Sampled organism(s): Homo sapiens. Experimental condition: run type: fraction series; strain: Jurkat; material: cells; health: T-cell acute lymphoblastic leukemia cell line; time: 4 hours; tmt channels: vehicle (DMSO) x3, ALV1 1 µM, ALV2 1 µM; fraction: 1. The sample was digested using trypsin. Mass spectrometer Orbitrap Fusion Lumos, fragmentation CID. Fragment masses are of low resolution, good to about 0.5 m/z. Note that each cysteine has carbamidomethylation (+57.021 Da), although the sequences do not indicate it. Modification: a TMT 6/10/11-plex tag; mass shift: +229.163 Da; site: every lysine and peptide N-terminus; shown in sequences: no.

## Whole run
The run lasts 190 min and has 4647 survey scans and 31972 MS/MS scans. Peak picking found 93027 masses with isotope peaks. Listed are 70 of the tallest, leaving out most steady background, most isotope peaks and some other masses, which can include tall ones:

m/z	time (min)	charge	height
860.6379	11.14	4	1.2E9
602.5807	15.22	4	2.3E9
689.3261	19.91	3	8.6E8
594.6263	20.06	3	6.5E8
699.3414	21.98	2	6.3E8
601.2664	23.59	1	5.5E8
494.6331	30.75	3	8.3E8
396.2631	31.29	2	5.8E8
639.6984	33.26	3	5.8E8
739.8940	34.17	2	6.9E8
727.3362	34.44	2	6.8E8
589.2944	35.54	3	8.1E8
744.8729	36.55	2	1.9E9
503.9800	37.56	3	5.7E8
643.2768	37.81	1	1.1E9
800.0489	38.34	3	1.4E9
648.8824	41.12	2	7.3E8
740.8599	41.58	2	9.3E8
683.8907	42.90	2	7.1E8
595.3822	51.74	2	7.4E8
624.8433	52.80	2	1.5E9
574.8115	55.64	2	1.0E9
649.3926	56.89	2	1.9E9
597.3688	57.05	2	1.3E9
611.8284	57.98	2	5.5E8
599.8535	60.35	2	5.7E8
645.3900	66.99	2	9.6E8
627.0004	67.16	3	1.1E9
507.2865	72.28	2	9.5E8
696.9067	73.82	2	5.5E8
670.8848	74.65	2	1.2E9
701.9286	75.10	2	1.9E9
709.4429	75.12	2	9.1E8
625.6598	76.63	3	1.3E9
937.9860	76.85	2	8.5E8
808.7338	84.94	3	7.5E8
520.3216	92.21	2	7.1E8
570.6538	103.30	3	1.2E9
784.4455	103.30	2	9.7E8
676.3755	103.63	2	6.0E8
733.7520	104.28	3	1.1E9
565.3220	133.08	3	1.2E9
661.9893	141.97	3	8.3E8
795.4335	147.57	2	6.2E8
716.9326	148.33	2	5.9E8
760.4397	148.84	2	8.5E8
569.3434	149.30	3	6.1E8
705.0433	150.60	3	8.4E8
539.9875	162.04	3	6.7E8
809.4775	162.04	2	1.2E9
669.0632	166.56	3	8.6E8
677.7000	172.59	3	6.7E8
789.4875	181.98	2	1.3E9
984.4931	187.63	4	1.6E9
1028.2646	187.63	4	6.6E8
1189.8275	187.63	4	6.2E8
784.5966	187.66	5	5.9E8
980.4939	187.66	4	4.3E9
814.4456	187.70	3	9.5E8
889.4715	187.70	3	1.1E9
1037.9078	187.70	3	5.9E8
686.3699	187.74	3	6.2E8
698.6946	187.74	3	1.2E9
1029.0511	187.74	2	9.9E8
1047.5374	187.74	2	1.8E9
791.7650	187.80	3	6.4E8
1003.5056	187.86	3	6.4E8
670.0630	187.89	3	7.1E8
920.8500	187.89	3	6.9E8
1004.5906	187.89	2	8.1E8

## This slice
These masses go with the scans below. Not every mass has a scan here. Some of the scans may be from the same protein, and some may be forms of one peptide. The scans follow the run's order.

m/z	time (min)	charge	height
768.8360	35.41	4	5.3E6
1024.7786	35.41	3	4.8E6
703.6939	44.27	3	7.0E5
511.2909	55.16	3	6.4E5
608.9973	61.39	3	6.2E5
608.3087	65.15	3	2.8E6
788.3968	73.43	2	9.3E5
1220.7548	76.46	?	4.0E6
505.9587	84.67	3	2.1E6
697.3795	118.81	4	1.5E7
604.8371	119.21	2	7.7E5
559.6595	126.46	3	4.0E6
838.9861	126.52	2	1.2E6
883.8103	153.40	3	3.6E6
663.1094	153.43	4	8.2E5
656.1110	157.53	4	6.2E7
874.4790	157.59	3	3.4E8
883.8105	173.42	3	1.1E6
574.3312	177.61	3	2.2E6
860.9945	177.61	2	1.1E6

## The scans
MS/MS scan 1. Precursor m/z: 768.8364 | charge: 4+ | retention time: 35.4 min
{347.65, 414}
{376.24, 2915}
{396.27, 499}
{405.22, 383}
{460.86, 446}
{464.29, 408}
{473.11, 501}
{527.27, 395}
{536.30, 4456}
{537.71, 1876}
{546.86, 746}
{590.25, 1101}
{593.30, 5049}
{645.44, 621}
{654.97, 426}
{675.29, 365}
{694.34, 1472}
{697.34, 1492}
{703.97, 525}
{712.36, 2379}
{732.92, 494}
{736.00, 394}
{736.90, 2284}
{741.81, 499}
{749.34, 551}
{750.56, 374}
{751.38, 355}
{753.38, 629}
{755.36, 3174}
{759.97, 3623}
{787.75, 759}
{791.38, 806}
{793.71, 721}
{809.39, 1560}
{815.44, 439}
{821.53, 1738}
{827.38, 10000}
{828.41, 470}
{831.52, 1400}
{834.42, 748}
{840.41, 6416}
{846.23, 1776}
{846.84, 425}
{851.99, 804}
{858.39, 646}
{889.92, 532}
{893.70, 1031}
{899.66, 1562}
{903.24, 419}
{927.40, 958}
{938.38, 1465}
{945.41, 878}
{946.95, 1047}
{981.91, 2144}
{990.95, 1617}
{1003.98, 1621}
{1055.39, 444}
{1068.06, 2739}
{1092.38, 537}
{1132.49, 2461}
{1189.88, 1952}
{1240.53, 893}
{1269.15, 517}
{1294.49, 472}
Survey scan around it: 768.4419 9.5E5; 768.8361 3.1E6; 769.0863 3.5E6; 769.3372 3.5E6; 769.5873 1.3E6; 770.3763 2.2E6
Ions assigned:
| m/z | ion |
|---|---|
| 347.65 | y4++ |
| 376.24 | y1 |
| 405.22 | y5++ |
| 527.27 | b3 |
| 536.30 | y2 |
| 590.25 | b9++ |
| 593.30 | y3 |
| 694.34 | y4 |
| 697.34 | b11++ |
| 791.38 | y5-H2O |
| 809.39 | y5 |
| 831.52 | y12-H2O++ |
| 840.41 | y12++ or b6-H2O |
| 858.39 | b6 |
| 889.92 | y13++ |
| 927.40 | b7-H2O |
| 938.38 | y6 |
| 945.41 | b7 |
| 946.95 | b15++ |
| 981.91 | y15-H2O++ |
| 990.95 | y15++ |
| 1003.98 | b16++ |
| 1055.39 | y16-H2O++ |
| 1068.06 | b17++ |
| 1092.38 | b8 |
| 1132.49 | b18++ |
| 1189.88 | b19++ |
| 1240.53 | b20++ |
| 1269.15 | b21++ |
| 1294.49 | b10 |
Possible identities:
- APETDDSFSDVDCHSNQEDTGCK | 99%

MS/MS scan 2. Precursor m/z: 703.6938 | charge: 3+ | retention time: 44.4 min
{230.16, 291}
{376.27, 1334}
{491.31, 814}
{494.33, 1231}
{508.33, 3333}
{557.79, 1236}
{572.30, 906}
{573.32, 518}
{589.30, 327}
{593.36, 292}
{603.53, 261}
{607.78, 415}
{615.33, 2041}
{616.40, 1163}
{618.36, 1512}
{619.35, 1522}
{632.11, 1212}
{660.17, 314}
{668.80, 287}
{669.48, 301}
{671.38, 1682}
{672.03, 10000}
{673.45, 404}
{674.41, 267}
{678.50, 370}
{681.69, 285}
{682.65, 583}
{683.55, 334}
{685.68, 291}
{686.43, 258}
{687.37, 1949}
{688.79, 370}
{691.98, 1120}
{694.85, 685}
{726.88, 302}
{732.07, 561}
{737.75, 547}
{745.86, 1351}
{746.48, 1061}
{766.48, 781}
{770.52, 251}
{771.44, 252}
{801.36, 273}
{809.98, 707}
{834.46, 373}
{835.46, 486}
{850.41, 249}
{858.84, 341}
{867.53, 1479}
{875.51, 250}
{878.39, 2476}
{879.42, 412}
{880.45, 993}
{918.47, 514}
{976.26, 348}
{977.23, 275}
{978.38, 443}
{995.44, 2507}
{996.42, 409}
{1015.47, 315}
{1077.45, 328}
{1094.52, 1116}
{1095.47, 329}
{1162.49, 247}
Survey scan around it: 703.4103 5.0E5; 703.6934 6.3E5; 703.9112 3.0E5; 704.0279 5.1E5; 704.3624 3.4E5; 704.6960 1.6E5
Ions assigned:
| m/z | ion |
|---|---|
| 376.27 | y1 |
| 491.31 | y2 |
| 508.33 | b7++ |
| 557.79 | b8++ |
| 615.33 | b9++ |
| 618.36 | b4 |
| 619.35 | y3 |
| 672.03 | b10++ |
| 687.37 | a5 |
| 745.86 | b11++ |
| 746.48 | y10++ |
| 766.48 | y4 |
| 809.98 | b12++ |
| 850.41 | a6 |
| 867.53 | b13++ |
| 878.39 | b6 |
| 879.42 | b6 isotope |
| 880.45 | y5 |
| 995.44 | y6 |
| 996.42 | y6 isotope |
| 1015.47 | b7 |
| 1094.52 | y7 |
| 1095.47 | y7 isotope |
Possible identities:
- TASEPYHVDNFQDK | 99%

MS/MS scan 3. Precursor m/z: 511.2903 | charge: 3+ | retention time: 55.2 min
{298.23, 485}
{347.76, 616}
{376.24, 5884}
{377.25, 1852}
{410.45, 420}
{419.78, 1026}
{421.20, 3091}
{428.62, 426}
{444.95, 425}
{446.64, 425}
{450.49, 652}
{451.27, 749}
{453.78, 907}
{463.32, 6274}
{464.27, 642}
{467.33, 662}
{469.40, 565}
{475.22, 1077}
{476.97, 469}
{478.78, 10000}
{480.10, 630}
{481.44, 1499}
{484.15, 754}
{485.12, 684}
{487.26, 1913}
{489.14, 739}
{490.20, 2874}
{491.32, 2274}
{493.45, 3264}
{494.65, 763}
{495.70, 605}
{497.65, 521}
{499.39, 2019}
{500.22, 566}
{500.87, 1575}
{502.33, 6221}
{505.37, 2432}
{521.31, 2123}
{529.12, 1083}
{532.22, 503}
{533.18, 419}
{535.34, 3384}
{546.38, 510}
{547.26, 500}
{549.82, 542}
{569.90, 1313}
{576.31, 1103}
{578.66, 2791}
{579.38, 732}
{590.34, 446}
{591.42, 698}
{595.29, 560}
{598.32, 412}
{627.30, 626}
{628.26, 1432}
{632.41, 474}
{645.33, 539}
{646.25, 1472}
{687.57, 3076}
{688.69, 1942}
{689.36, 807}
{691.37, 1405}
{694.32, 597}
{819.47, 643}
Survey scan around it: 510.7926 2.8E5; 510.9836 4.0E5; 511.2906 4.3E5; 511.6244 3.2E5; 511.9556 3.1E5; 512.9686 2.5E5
Ions assigned:
| m/z | ion |
|---|---|
| 376.24 | y1 |
| 377.25 | y1 isotope |
| 419.78 | y5++ |
| 421.20 | b5++ |
| 463.32 | y2 |
| 464.27 | y2 isotope |
| 478.78 | b6++ |
| 505.37 | p-H2O+++ |
| 535.34 | b7++ |
| 569.90 | b8-H2O++ |
| 576.31 | y3 |
| 578.66 | b8++ |
| 595.29 | b3 |
| 691.37 | y4 |
| 694.32 | b4 |
Possible identities:
- HLDVM(+15.99)DLSK | 99%

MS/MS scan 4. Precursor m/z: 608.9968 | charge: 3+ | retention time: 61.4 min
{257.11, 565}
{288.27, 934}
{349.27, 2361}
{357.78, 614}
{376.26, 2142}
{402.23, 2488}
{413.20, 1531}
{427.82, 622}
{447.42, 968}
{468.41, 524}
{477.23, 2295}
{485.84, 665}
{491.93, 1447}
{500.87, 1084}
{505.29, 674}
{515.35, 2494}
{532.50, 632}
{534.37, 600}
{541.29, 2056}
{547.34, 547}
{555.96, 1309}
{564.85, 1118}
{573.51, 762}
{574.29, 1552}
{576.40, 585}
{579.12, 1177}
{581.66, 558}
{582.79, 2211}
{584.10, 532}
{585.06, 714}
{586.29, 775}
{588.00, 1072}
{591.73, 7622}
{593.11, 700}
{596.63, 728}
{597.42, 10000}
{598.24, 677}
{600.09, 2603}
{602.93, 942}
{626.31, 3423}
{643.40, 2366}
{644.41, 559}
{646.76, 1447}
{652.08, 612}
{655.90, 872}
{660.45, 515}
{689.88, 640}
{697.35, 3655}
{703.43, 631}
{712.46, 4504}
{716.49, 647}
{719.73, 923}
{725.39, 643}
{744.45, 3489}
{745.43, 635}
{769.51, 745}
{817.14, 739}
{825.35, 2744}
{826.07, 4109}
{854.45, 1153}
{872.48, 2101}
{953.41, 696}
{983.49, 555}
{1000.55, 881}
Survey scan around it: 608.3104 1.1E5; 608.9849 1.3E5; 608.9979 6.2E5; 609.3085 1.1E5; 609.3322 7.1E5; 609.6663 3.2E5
Ions assigned:
| m/z | ion |
|---|---|
| 288.27 | y2 |
| 402.23 | y3 |
| 413.20 | b6++ |
| 477.23 | b7++ |
| 491.93 | y8-H2O++ |
| 500.87 | y8++ |
| 515.35 | y4 |
| 541.29 | b8++ |
| 555.96 | y9-H2O++ |
| 564.85 | y9++ |
| 582.79 | b9-H2O++ |
| 591.73 | b9++ |
| 626.31 | b4 |
| 643.40 | y5 |
| 644.41 | y5 isotope |
| 655.90 | b10++ |
| 697.35 | b5 |
| 703.43 | b11-H2O++ |
| 712.46 | b11++ |
| 744.45 | y6 |
| 745.43 | y6 isotope |
| 769.51 | b12++ |
| 825.35 | b6 |
| 826.07 | b13++ |
| 854.45 | y7-H2O |
| 872.48 | y7 |
| 953.41 | b7 |
| 983.49 | y8-NH3 |
| 1000.55 | y8 |
Possible identities:
- ED(-18.01)GLAQQQTQLNLR | 60%
- E(-18.01)DGLAQQQTQLNLR | 25%
The doubt is over which residue is modified.

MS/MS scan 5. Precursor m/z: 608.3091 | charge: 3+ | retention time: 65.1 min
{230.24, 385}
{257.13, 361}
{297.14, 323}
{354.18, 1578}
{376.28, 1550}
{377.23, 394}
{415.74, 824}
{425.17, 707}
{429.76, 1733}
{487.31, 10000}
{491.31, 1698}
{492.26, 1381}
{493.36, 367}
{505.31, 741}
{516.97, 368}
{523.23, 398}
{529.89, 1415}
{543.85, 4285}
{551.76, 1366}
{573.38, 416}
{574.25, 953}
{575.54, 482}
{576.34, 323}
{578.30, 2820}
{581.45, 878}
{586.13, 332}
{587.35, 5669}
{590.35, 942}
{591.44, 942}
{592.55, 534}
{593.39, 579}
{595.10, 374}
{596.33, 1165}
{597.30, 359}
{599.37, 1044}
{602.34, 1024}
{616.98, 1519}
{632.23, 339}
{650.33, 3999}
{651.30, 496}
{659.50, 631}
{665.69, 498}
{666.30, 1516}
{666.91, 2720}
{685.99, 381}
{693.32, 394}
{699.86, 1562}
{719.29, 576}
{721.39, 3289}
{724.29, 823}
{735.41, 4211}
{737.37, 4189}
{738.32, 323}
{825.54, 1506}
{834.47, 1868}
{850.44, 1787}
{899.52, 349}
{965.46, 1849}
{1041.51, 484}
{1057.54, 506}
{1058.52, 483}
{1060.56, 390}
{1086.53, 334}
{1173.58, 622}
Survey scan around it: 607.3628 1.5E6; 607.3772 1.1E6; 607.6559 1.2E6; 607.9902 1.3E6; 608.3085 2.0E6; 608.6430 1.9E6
Ions assigned:
| m/z | ion |
|---|---|
| 257.13 | y2 |
| 354.18 | y3 |
| 425.17 | y4 |
| 429.76 | b5++ |
| 487.31 | b6++ |
| 543.85 | b7++ |
| 551.76 | y10++ |
| 574.25 | b3 |
| 578.30 | b8-H2O++ |
| 587.35 | b8++ |
| 602.34 | p-H2O+++ |
| 632.23 | y6-H2O |
| 650.33 | y6 |
| 651.30 | y6 isotope |
| 699.86 | b10++ |
| 721.39 | b4 |
| 735.41 | b11++ |
| 737.37 | y7 |
| 738.32 | y7 isotope |
| 825.54 | b13-H2O++ |
| 834.47 | b13++ |
| 850.44 | y8 |
| 965.46 | y9 |
| 1086.53 | b7 |
| 1173.58 | b8 |
Possible identities:
- CLAFHDISPQAPTH | 99%

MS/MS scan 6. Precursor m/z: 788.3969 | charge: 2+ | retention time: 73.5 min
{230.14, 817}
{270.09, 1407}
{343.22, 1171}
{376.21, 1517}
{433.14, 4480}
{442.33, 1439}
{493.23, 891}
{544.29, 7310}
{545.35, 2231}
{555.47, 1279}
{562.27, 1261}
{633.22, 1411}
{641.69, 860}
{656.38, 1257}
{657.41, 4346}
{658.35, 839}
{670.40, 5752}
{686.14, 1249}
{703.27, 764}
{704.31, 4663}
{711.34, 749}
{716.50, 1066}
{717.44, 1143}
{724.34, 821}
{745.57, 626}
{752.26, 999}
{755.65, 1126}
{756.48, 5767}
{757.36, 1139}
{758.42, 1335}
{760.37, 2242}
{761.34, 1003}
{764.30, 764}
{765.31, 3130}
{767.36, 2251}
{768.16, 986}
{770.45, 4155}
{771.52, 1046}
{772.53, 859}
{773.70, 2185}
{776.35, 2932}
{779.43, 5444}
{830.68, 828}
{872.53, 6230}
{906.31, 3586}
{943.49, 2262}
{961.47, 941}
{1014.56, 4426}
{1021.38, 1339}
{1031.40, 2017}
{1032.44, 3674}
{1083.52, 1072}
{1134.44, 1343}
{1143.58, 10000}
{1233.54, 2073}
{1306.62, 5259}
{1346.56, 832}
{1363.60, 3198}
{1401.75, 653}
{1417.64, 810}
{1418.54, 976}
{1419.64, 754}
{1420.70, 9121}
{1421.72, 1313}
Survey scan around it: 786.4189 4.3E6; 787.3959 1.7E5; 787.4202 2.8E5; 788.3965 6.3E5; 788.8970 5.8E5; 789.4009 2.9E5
Ions assigned:
| m/z | ion |
|---|---|
| 270.09 | y3 |
| 343.22 | b1 |
| 433.14 | y4 |
| 442.33 | b2 |
| 555.47 | b3 |
| 562.27 | y5 |
| 633.22 | y6 |
| 670.40 | b4 |
| 704.31 | y7 |
| 779.43 | p-H2O++ |
| 872.53 | b6 |
| 906.31 | y9 |
| 943.49 | b7 |
| 1014.56 | b8 |
| 1021.38 | y10 |
| 1134.44 | y11 |
| 1143.58 | b9 |
| 1233.54 | y12 |
| 1306.62 | b10 |
| 1363.60 | b11 |
| 1420.70 | b12 |
| 1421.72 | b12 isotope |
Possible identities:
- IVLDSDAAEYGGH | 99%

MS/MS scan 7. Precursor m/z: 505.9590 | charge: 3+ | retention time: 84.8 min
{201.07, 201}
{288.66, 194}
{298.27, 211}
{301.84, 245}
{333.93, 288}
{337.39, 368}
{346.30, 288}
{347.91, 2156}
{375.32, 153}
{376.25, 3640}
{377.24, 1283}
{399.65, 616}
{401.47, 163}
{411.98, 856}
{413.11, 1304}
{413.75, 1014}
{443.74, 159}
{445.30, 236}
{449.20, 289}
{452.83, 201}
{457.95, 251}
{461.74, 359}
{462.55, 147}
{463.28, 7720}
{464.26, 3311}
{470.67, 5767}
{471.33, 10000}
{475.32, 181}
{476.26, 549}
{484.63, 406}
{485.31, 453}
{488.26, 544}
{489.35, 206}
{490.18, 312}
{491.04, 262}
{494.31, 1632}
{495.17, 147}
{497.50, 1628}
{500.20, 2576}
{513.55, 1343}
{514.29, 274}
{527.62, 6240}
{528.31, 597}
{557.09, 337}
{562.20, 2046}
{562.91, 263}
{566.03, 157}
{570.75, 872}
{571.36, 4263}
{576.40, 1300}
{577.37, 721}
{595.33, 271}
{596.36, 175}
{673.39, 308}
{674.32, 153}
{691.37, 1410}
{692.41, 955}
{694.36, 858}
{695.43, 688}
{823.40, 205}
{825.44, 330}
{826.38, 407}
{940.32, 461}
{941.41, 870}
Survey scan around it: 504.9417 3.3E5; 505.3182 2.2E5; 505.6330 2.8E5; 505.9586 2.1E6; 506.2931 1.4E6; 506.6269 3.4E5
Relative to scan 3, the neutral mass is about 15.99 Da lighter. Shared peaks include scan 3's b3, b4, y1, y2, y3 and y4. Shifted by that mass, divided by the ion's charge: scan 3's b5++ to 413.11, b6++ to 470.67, b7++ to 527.62, b8++ to 570.75, y5++ to 411.98.
Ions assigned:
| m/z | ion |
|---|---|
| 298.27 | b3++ |
| 346.30 | y4++ |
| 347.91 | b4++ |
| 376.25 | y1 |
| 377.24 | y1 isotope |
| 411.98 | y5++ |
| 413.11 | b5++ |
| 445.30 | y2-H2O |
| 463.28 | y2 |
| 464.26 | y2 isotope |
| 470.67 | b6++ |
| 500.20 | p-H2O+++ |
| 527.62 | b7++ |
| 570.75 | b8++ |
| 576.40 | y3 |
| 595.33 | b3 |
| 673.39 | y4-H2O |
| 674.32 | y4-H2O isotope |
| 691.37 | y4 |
| 694.36 | b4 |
| 825.44 | b5 |
| 940.32 | b6 |
Possible identities:
- HLDVMDLSK | 99%

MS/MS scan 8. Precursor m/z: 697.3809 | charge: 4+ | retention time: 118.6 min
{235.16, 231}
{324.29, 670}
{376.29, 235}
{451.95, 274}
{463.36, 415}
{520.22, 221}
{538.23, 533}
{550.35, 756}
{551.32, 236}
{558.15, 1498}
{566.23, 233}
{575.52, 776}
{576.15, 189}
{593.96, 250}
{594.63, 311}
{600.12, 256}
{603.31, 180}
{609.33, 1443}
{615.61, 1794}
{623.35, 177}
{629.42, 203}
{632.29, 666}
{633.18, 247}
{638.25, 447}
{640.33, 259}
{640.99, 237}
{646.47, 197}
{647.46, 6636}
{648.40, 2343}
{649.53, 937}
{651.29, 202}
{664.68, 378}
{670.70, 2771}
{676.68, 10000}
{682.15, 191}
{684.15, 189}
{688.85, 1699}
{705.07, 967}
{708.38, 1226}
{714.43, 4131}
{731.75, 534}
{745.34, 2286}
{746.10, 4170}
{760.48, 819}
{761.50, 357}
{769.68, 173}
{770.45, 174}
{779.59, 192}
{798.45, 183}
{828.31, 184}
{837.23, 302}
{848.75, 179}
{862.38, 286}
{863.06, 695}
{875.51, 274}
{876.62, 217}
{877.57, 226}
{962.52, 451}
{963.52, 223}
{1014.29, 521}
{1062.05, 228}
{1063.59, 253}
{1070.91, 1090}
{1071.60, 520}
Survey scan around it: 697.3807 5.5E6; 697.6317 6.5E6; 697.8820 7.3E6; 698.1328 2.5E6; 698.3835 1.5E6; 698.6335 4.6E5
Ions assigned:
| m/z | ion |
|---|---|
| 324.29 | y4++ |
| 376.29 | y1 |
| 451.95 | b3++ |
| 463.36 | y2 |
| 550.35 | y3 |
| 551.32 | y3 isotope |
| 558.15 | b5++ |
| 609.33 | b11+++ |
| 615.61 | b6++ |
| 647.46 | y4 |
| 648.40 | y4 isotope |
| 670.70 | b13-H2O+++ or b13-NH3+++ |
| 676.68 | b13+++ |
| 688.85 | b7++ |
| 708.38 | b14-H2O+++ or b14-NH3+++ |
| 714.43 | b14+++ |
| 745.34 | b8++ |
| 760.48 | y5 |
| 761.50 | y5 isotope |
| 837.23 | y13++ |
| 862.38 | b10++ |
| 875.51 | y6 |
| 962.52 | y7 |
| 963.52 | y7 isotope |
| 1014.29 | b13++ |
| 1063.59 | y8 |
| 1070.91 | b14++ |
Possible identities:
- WEKPDDFIPHTSDLPSSK | 99%

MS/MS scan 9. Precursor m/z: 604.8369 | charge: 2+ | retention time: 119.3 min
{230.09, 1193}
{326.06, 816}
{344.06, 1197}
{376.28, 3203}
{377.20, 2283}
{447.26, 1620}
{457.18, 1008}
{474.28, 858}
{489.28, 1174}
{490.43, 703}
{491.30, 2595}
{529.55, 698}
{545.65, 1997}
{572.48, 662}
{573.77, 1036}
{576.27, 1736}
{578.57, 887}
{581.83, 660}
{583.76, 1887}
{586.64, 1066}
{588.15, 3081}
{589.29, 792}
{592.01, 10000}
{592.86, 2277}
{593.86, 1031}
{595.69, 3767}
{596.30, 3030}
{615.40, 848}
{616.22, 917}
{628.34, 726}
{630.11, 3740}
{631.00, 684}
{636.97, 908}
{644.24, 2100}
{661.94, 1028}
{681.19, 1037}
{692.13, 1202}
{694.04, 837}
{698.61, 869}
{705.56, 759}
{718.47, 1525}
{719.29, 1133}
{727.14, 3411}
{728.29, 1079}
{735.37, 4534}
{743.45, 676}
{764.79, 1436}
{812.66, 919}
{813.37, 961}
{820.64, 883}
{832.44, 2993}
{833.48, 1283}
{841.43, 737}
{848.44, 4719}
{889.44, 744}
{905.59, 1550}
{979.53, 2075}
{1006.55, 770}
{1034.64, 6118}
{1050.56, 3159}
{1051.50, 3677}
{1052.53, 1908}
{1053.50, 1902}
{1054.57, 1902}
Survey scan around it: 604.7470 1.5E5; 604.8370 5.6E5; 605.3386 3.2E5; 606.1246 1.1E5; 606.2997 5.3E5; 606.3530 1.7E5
Ions assigned:
| m/z | ion |
|---|---|
| 377.20 | b1 |
| 457.18 | y4-NH3 |
| 474.28 | y4 or b2-NH3 |
| 491.30 | b2 |
| 576.27 | a3 |
| 595.69 | p-H2O++ |
| 718.47 | y6 |
| 735.37 | b4 |
| 832.44 | y7 |
| 833.48 | y7 isotope |
| 848.44 | b5 |
| 905.59 | b6 |
| 1006.55 | a7 |
| 1034.64 | b7 |
Possible identities:
- FNLMLGER | 99%

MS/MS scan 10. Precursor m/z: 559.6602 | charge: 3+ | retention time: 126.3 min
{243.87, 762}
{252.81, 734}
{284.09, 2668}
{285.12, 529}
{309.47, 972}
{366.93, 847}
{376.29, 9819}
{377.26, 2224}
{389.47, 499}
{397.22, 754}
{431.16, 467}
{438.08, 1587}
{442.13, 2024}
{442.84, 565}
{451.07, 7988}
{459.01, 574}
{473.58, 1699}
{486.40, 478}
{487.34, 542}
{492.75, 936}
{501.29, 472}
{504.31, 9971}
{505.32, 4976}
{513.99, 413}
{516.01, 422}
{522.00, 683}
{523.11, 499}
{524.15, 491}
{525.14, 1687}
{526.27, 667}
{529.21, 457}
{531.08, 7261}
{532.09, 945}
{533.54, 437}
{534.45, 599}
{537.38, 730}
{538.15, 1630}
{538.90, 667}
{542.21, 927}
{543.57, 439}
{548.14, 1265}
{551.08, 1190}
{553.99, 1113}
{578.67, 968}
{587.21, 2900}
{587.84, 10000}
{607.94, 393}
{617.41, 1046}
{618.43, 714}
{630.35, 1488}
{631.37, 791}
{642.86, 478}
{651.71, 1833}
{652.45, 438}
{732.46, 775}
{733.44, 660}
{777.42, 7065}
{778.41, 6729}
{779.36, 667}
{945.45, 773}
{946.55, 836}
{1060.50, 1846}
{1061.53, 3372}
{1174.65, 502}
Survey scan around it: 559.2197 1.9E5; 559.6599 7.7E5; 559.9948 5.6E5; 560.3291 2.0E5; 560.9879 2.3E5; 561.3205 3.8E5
Ions assigned:
| m/z | ion |
|---|---|
| 252.81 | y2++ |
| 309.47 | y3++ |
| 366.93 | y4++ |
| 376.29 | y1 |
| 377.26 | y1 isotope |
| 438.08 | b6++ |
| 451.07 | y6++ |
| 473.58 | b7++ |
| 486.40 | y2-H2O |
| 487.34 | y2-NH3 |
| 501.29 | b3 |
| 504.31 | y2 |
| 531.08 | b8++ |
| 553.99 | p-H2O+++ |
| 587.21 | b9++ |
| 617.41 | y3 |
| 630.35 | b4 |
| 631.37 | b4 isotope |
| 651.71 | b10++ |
| 732.46 | y4 |
| 777.42 | b5 |
| 945.45 | b7 |
| 1060.50 | b8 |
Possible identities:
- GLTEFPADLQK | 99%

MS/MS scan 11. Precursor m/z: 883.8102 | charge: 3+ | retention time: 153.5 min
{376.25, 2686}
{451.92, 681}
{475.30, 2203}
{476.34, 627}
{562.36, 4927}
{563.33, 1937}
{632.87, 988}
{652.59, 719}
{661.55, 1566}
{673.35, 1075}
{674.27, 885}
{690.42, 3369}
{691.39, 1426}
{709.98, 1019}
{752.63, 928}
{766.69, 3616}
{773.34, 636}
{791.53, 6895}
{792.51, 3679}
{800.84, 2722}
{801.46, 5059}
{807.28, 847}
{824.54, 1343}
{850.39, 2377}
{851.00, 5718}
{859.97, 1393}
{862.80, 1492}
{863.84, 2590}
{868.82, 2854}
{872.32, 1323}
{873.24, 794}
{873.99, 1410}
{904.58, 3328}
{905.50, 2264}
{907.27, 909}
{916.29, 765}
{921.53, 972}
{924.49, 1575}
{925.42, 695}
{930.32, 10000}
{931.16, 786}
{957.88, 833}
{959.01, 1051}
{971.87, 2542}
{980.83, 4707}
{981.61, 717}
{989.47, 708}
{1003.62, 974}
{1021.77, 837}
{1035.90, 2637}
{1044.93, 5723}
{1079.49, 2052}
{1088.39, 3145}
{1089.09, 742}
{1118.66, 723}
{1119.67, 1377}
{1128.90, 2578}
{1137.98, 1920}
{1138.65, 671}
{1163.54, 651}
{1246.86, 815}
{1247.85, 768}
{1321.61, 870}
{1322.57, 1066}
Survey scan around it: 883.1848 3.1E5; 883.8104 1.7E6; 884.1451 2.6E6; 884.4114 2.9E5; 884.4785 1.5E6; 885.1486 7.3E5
Ions assigned:
| m/z | ion |
|---|---|
| 376.25 | y1 |
| 451.92 | b5++ |
| 475.30 | y2 |
| 476.34 | y2 isotope |
| 562.36 | y3 |
| 563.33 | y3 isotope |
| 632.87 | b8++ |
| 661.55 | b9++ |
| 673.35 | y4-NH3 |
| 690.42 | y4 |
| 691.39 | y4 isotope |
| 709.98 | b10++ |
| 766.69 | b11++ |
| 773.34 | b4 |
| 791.53 | y5 |
| 792.51 | y5 isotope |
| 801.46 | y13++ |
| 904.58 | y6 |
| 905.50 | y6 isotope |
| 930.32 | b14++ |
| 980.83 | b15++ |
| 1003.62 | y7 |
| 1044.93 | b16++ |
| 1079.49 | b17-NH3++ or b17-H2O++ |
| 1088.39 | b17++ |
| 1118.66 | y8 |
| 1137.98 | b18++ |
| 1163.54 | b7 |
| 1321.61 | b9 |
Possible identities:
- REEEEFNTGPLS(+27.99)VLTQSVK | 90%

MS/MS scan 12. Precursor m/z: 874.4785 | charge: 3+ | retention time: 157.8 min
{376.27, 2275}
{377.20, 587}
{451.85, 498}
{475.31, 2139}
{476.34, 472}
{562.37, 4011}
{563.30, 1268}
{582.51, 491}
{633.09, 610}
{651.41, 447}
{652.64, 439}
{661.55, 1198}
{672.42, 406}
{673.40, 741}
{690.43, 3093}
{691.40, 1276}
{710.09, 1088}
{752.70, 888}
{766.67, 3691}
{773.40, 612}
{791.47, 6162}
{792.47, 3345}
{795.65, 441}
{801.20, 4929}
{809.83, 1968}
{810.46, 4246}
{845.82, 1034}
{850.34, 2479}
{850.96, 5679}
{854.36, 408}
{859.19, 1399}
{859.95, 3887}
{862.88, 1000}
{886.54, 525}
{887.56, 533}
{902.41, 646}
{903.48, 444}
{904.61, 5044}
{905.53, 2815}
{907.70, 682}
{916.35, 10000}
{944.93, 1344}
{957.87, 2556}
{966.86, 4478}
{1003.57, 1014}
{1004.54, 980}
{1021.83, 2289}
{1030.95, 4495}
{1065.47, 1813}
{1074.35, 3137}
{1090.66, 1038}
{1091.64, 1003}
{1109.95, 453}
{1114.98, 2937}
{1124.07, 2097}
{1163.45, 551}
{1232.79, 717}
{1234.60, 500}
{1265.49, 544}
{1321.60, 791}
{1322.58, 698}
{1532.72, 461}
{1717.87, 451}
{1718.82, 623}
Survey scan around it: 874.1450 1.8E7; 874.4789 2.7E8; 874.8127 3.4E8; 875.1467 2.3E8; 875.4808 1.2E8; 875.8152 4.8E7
Compared with scan 11, this peptide measures about 28.00 Da lighter. Shared peaks include scan 11's b11++, y1, y2, y3, y4, y5, y6 and y7. Moved by the same mass, divided by the ion's charge: that scan's b14++ to 916.35, b15++ to 966.86, b16++ to 1030.95, b17++ to 1074.35, b18++ to 1124.07.
Ions assigned:
| m/z | ion |
|---|---|
| 376.27 | y1 |
| 377.20 | y1 isotope |
| 451.85 | b5++ |
| 475.31 | y2 |
| 476.34 | y2 isotope |
| 562.37 | y3 |
| 563.30 | y3 isotope |
| 582.51 | b7++ |
| 633.09 | b8++ |
| 661.55 | b9++ |
| 672.42 | y4-H2O |
| 673.40 | y4-NH3 |
| 690.43 | y4 |
| 691.40 | y4 isotope |
| 710.09 | b10++ |
| 766.67 | b11++ |
| 773.40 | b4 |
| 791.47 | y5 |
| 792.47 | y5 isotope |
| 809.83 | b12++ |
| 850.34 | b13-H2O++ |
| 859.19 | b13++ |
| 886.54 | y6-H2O |
| 887.56 | y6-NH3 |
| 902.41 | b5 |
| 903.48 | b5 isotope |
| 904.61 | y6 |
| 905.53 | y6 isotope |
| 916.35 | b14++ |
| 966.86 | b15++ |
| 1003.57 | y7 |
| 1021.83 | b16-H2O++ or b16-NH3++ |
| 1030.95 | b16++ |
| 1065.47 | b17-H2O++ or b17-NH3++ |
| 1074.35 | b17++ |
| 1090.66 | y8 |
| 1114.98 | b18-H2O++ or b18-NH3++ |
| 1124.07 | b18++ |
| 1163.45 | b7 |
| 1321.60 | b9 |
| 1322.58 | b9 isotope |
| 1717.87 | b13 |
Possible identities:
- REEEEFNTGPLSVLTQSVK | 99%

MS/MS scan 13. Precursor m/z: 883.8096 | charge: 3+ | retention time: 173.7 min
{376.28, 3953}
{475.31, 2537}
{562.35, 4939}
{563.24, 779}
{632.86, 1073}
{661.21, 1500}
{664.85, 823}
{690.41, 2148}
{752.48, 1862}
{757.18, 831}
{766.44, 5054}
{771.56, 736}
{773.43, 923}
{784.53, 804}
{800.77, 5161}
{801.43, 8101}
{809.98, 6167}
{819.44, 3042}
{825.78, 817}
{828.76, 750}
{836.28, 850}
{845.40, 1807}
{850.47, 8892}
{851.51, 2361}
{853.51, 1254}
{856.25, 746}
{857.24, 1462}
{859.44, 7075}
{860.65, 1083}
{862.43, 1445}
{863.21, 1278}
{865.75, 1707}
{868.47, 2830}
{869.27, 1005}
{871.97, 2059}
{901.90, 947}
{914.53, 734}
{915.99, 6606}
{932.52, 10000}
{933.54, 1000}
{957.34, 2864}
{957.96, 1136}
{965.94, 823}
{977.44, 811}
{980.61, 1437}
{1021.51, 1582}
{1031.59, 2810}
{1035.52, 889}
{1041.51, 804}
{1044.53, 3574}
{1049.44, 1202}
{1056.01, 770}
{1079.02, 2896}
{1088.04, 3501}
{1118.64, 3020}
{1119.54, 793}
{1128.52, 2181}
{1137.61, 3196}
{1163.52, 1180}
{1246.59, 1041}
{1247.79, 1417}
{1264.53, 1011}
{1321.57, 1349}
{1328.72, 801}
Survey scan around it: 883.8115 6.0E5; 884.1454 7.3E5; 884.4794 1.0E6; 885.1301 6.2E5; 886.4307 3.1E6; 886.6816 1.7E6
Same precursor as scan 11, but 20 min later. A modification may sit on another residue here, which would move the fragments between the two sites. The peaks in common include that scan's b16++, b17++, b18++, y1, y2, y3, y4 and y8.
Ions assigned:
| m/z | ion |
|---|---|
| 376.28 | y1 |
| 475.31 | y2 |
| 562.35 | y3 |
| 563.24 | y3 isotope |
| 632.86 | b8++ |
| 661.21 | b9++ |
| 664.85 | y10++ |
| 690.41 | y4 |
| 766.44 | b11++ |
| 773.43 | b4 |
| 809.98 | b12++ |
| 819.44 | y5 |
| 850.47 | b13-H2O++ |
| 859.44 | b13++ |
| 914.53 | y6-H2O |
| 915.99 | b14++ |
| 932.52 | y6 |
| 933.54 | y6 isotope |
| 980.61 | b15++ |
| 1021.51 | a6 |
| 1031.59 | y7 |
| 1035.52 | b16-H2O++ |
| 1044.53 | b16++ |
| 1049.44 | b6 |
| 1079.02 | b17-H2O++ |
| 1088.04 | b17++ |
| 1118.64 | y8 |
| 1119.54 | y8 isotope |
| 1128.52 | b18-H2O++ |
| 1137.61 | b18++ |
| 1163.52 | b7 |
| 1246.59 | b8-H2O |
| 1264.53 | b8 |
| 1321.57 | b9 |
| 1328.72 | y10 |
Possible identities:
- REEEEFNTGPLSVLT(+27.99)QSVK | 90%

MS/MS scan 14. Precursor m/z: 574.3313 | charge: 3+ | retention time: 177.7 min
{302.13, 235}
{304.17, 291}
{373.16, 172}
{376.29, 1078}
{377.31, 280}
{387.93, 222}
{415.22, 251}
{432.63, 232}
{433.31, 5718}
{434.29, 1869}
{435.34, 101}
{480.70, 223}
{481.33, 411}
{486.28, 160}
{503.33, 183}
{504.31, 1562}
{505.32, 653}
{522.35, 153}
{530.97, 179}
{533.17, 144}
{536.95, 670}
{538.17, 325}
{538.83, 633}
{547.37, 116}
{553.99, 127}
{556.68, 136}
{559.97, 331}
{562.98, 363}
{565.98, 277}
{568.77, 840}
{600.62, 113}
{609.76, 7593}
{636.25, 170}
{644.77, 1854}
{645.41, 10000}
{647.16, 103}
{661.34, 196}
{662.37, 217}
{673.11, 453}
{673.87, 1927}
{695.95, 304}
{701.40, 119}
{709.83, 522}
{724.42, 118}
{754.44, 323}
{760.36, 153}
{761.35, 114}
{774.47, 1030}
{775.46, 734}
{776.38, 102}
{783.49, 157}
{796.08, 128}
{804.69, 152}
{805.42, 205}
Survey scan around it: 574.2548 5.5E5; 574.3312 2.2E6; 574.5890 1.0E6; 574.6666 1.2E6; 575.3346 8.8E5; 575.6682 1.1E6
Ions assigned:
| m/z | ion |
|---|---|
| 376.29 | y1 |
| 377.31 | y1 isotope |
| 433.31 | y2 |
| 504.31 | y3 |
| 568.77 | p-H2O+++ |
| 609.76 | b9++ |
| 644.77 | b10++ or y10++ |
| 774.47 | b5 |
Possible identities:
- GFVQIWDAAAGK | 99%

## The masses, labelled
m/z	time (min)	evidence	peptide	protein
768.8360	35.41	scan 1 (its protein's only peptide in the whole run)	APETDDSFSDVDCHSNQEDTGCK	PMS2CL (rests on one peptide)
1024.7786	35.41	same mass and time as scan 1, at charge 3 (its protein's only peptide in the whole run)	APETDDSFSDVDCHSNQEDTGCK	PMS2CL (rests on one peptide)
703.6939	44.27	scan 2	TASEPYHVDNFQDK	TTL
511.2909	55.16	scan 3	HLDVM(+15.99)DLSK	LRRC57
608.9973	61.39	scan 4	ED(-18.01)GLAQQQTQLNLR (site uncertain)	FASN
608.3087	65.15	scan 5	CLAFHDISPQAPTH	HINT1
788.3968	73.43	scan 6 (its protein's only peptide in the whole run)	IVLDSDAAEYGGH	GBE1 (rests on one peptide)
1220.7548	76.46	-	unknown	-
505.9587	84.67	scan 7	HLDVMDLSK	LRRC57
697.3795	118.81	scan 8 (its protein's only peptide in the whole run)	WEKPDDFIPHTSDLPSSK	WBP4 (rests on one peptide)
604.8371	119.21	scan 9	FNLMLGER	TTL
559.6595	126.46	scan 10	GLTEFPADLQK	LRRC57
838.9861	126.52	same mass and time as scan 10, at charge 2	GLTEFPADLQK	LRRC57
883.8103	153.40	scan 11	REEEEFNTGPLS(+27.99)VLTQSVK	SNRPD2
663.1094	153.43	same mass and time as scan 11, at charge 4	REEEEFNTGPLS(+27.99)VLTQSVK	SNRPD2
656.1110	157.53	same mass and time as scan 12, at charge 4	REEEEFNTGPLSVLTQSVK	SNRPD2
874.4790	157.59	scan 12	REEEEFNTGPLSVLTQSVK	SNRPD2
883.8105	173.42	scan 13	REEEEFNTGPLSVLT(+27.99)QSVK	SNRPD2
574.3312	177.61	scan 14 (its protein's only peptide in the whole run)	GFVQIWDAAAGK	FZR1 (rests on one peptide)
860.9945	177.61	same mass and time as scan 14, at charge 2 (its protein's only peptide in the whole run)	GFVQIWDAAAGK	FZR1 (rests on one peptide)

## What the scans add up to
- Scans 2 and 9: 2 peptides of Tubulin--tyrosine ligase (TTL, Q8NG68). These scans cover residues 37-44 and 223-236 of its 377 residues.
- Scans 3, 7 and 10: 2 peptides of Leucine-rich repeat-containing protein 57 (LRRC57, Q8N9N7). These scans cover residues 25-35 and 132-140 of its 239 residues.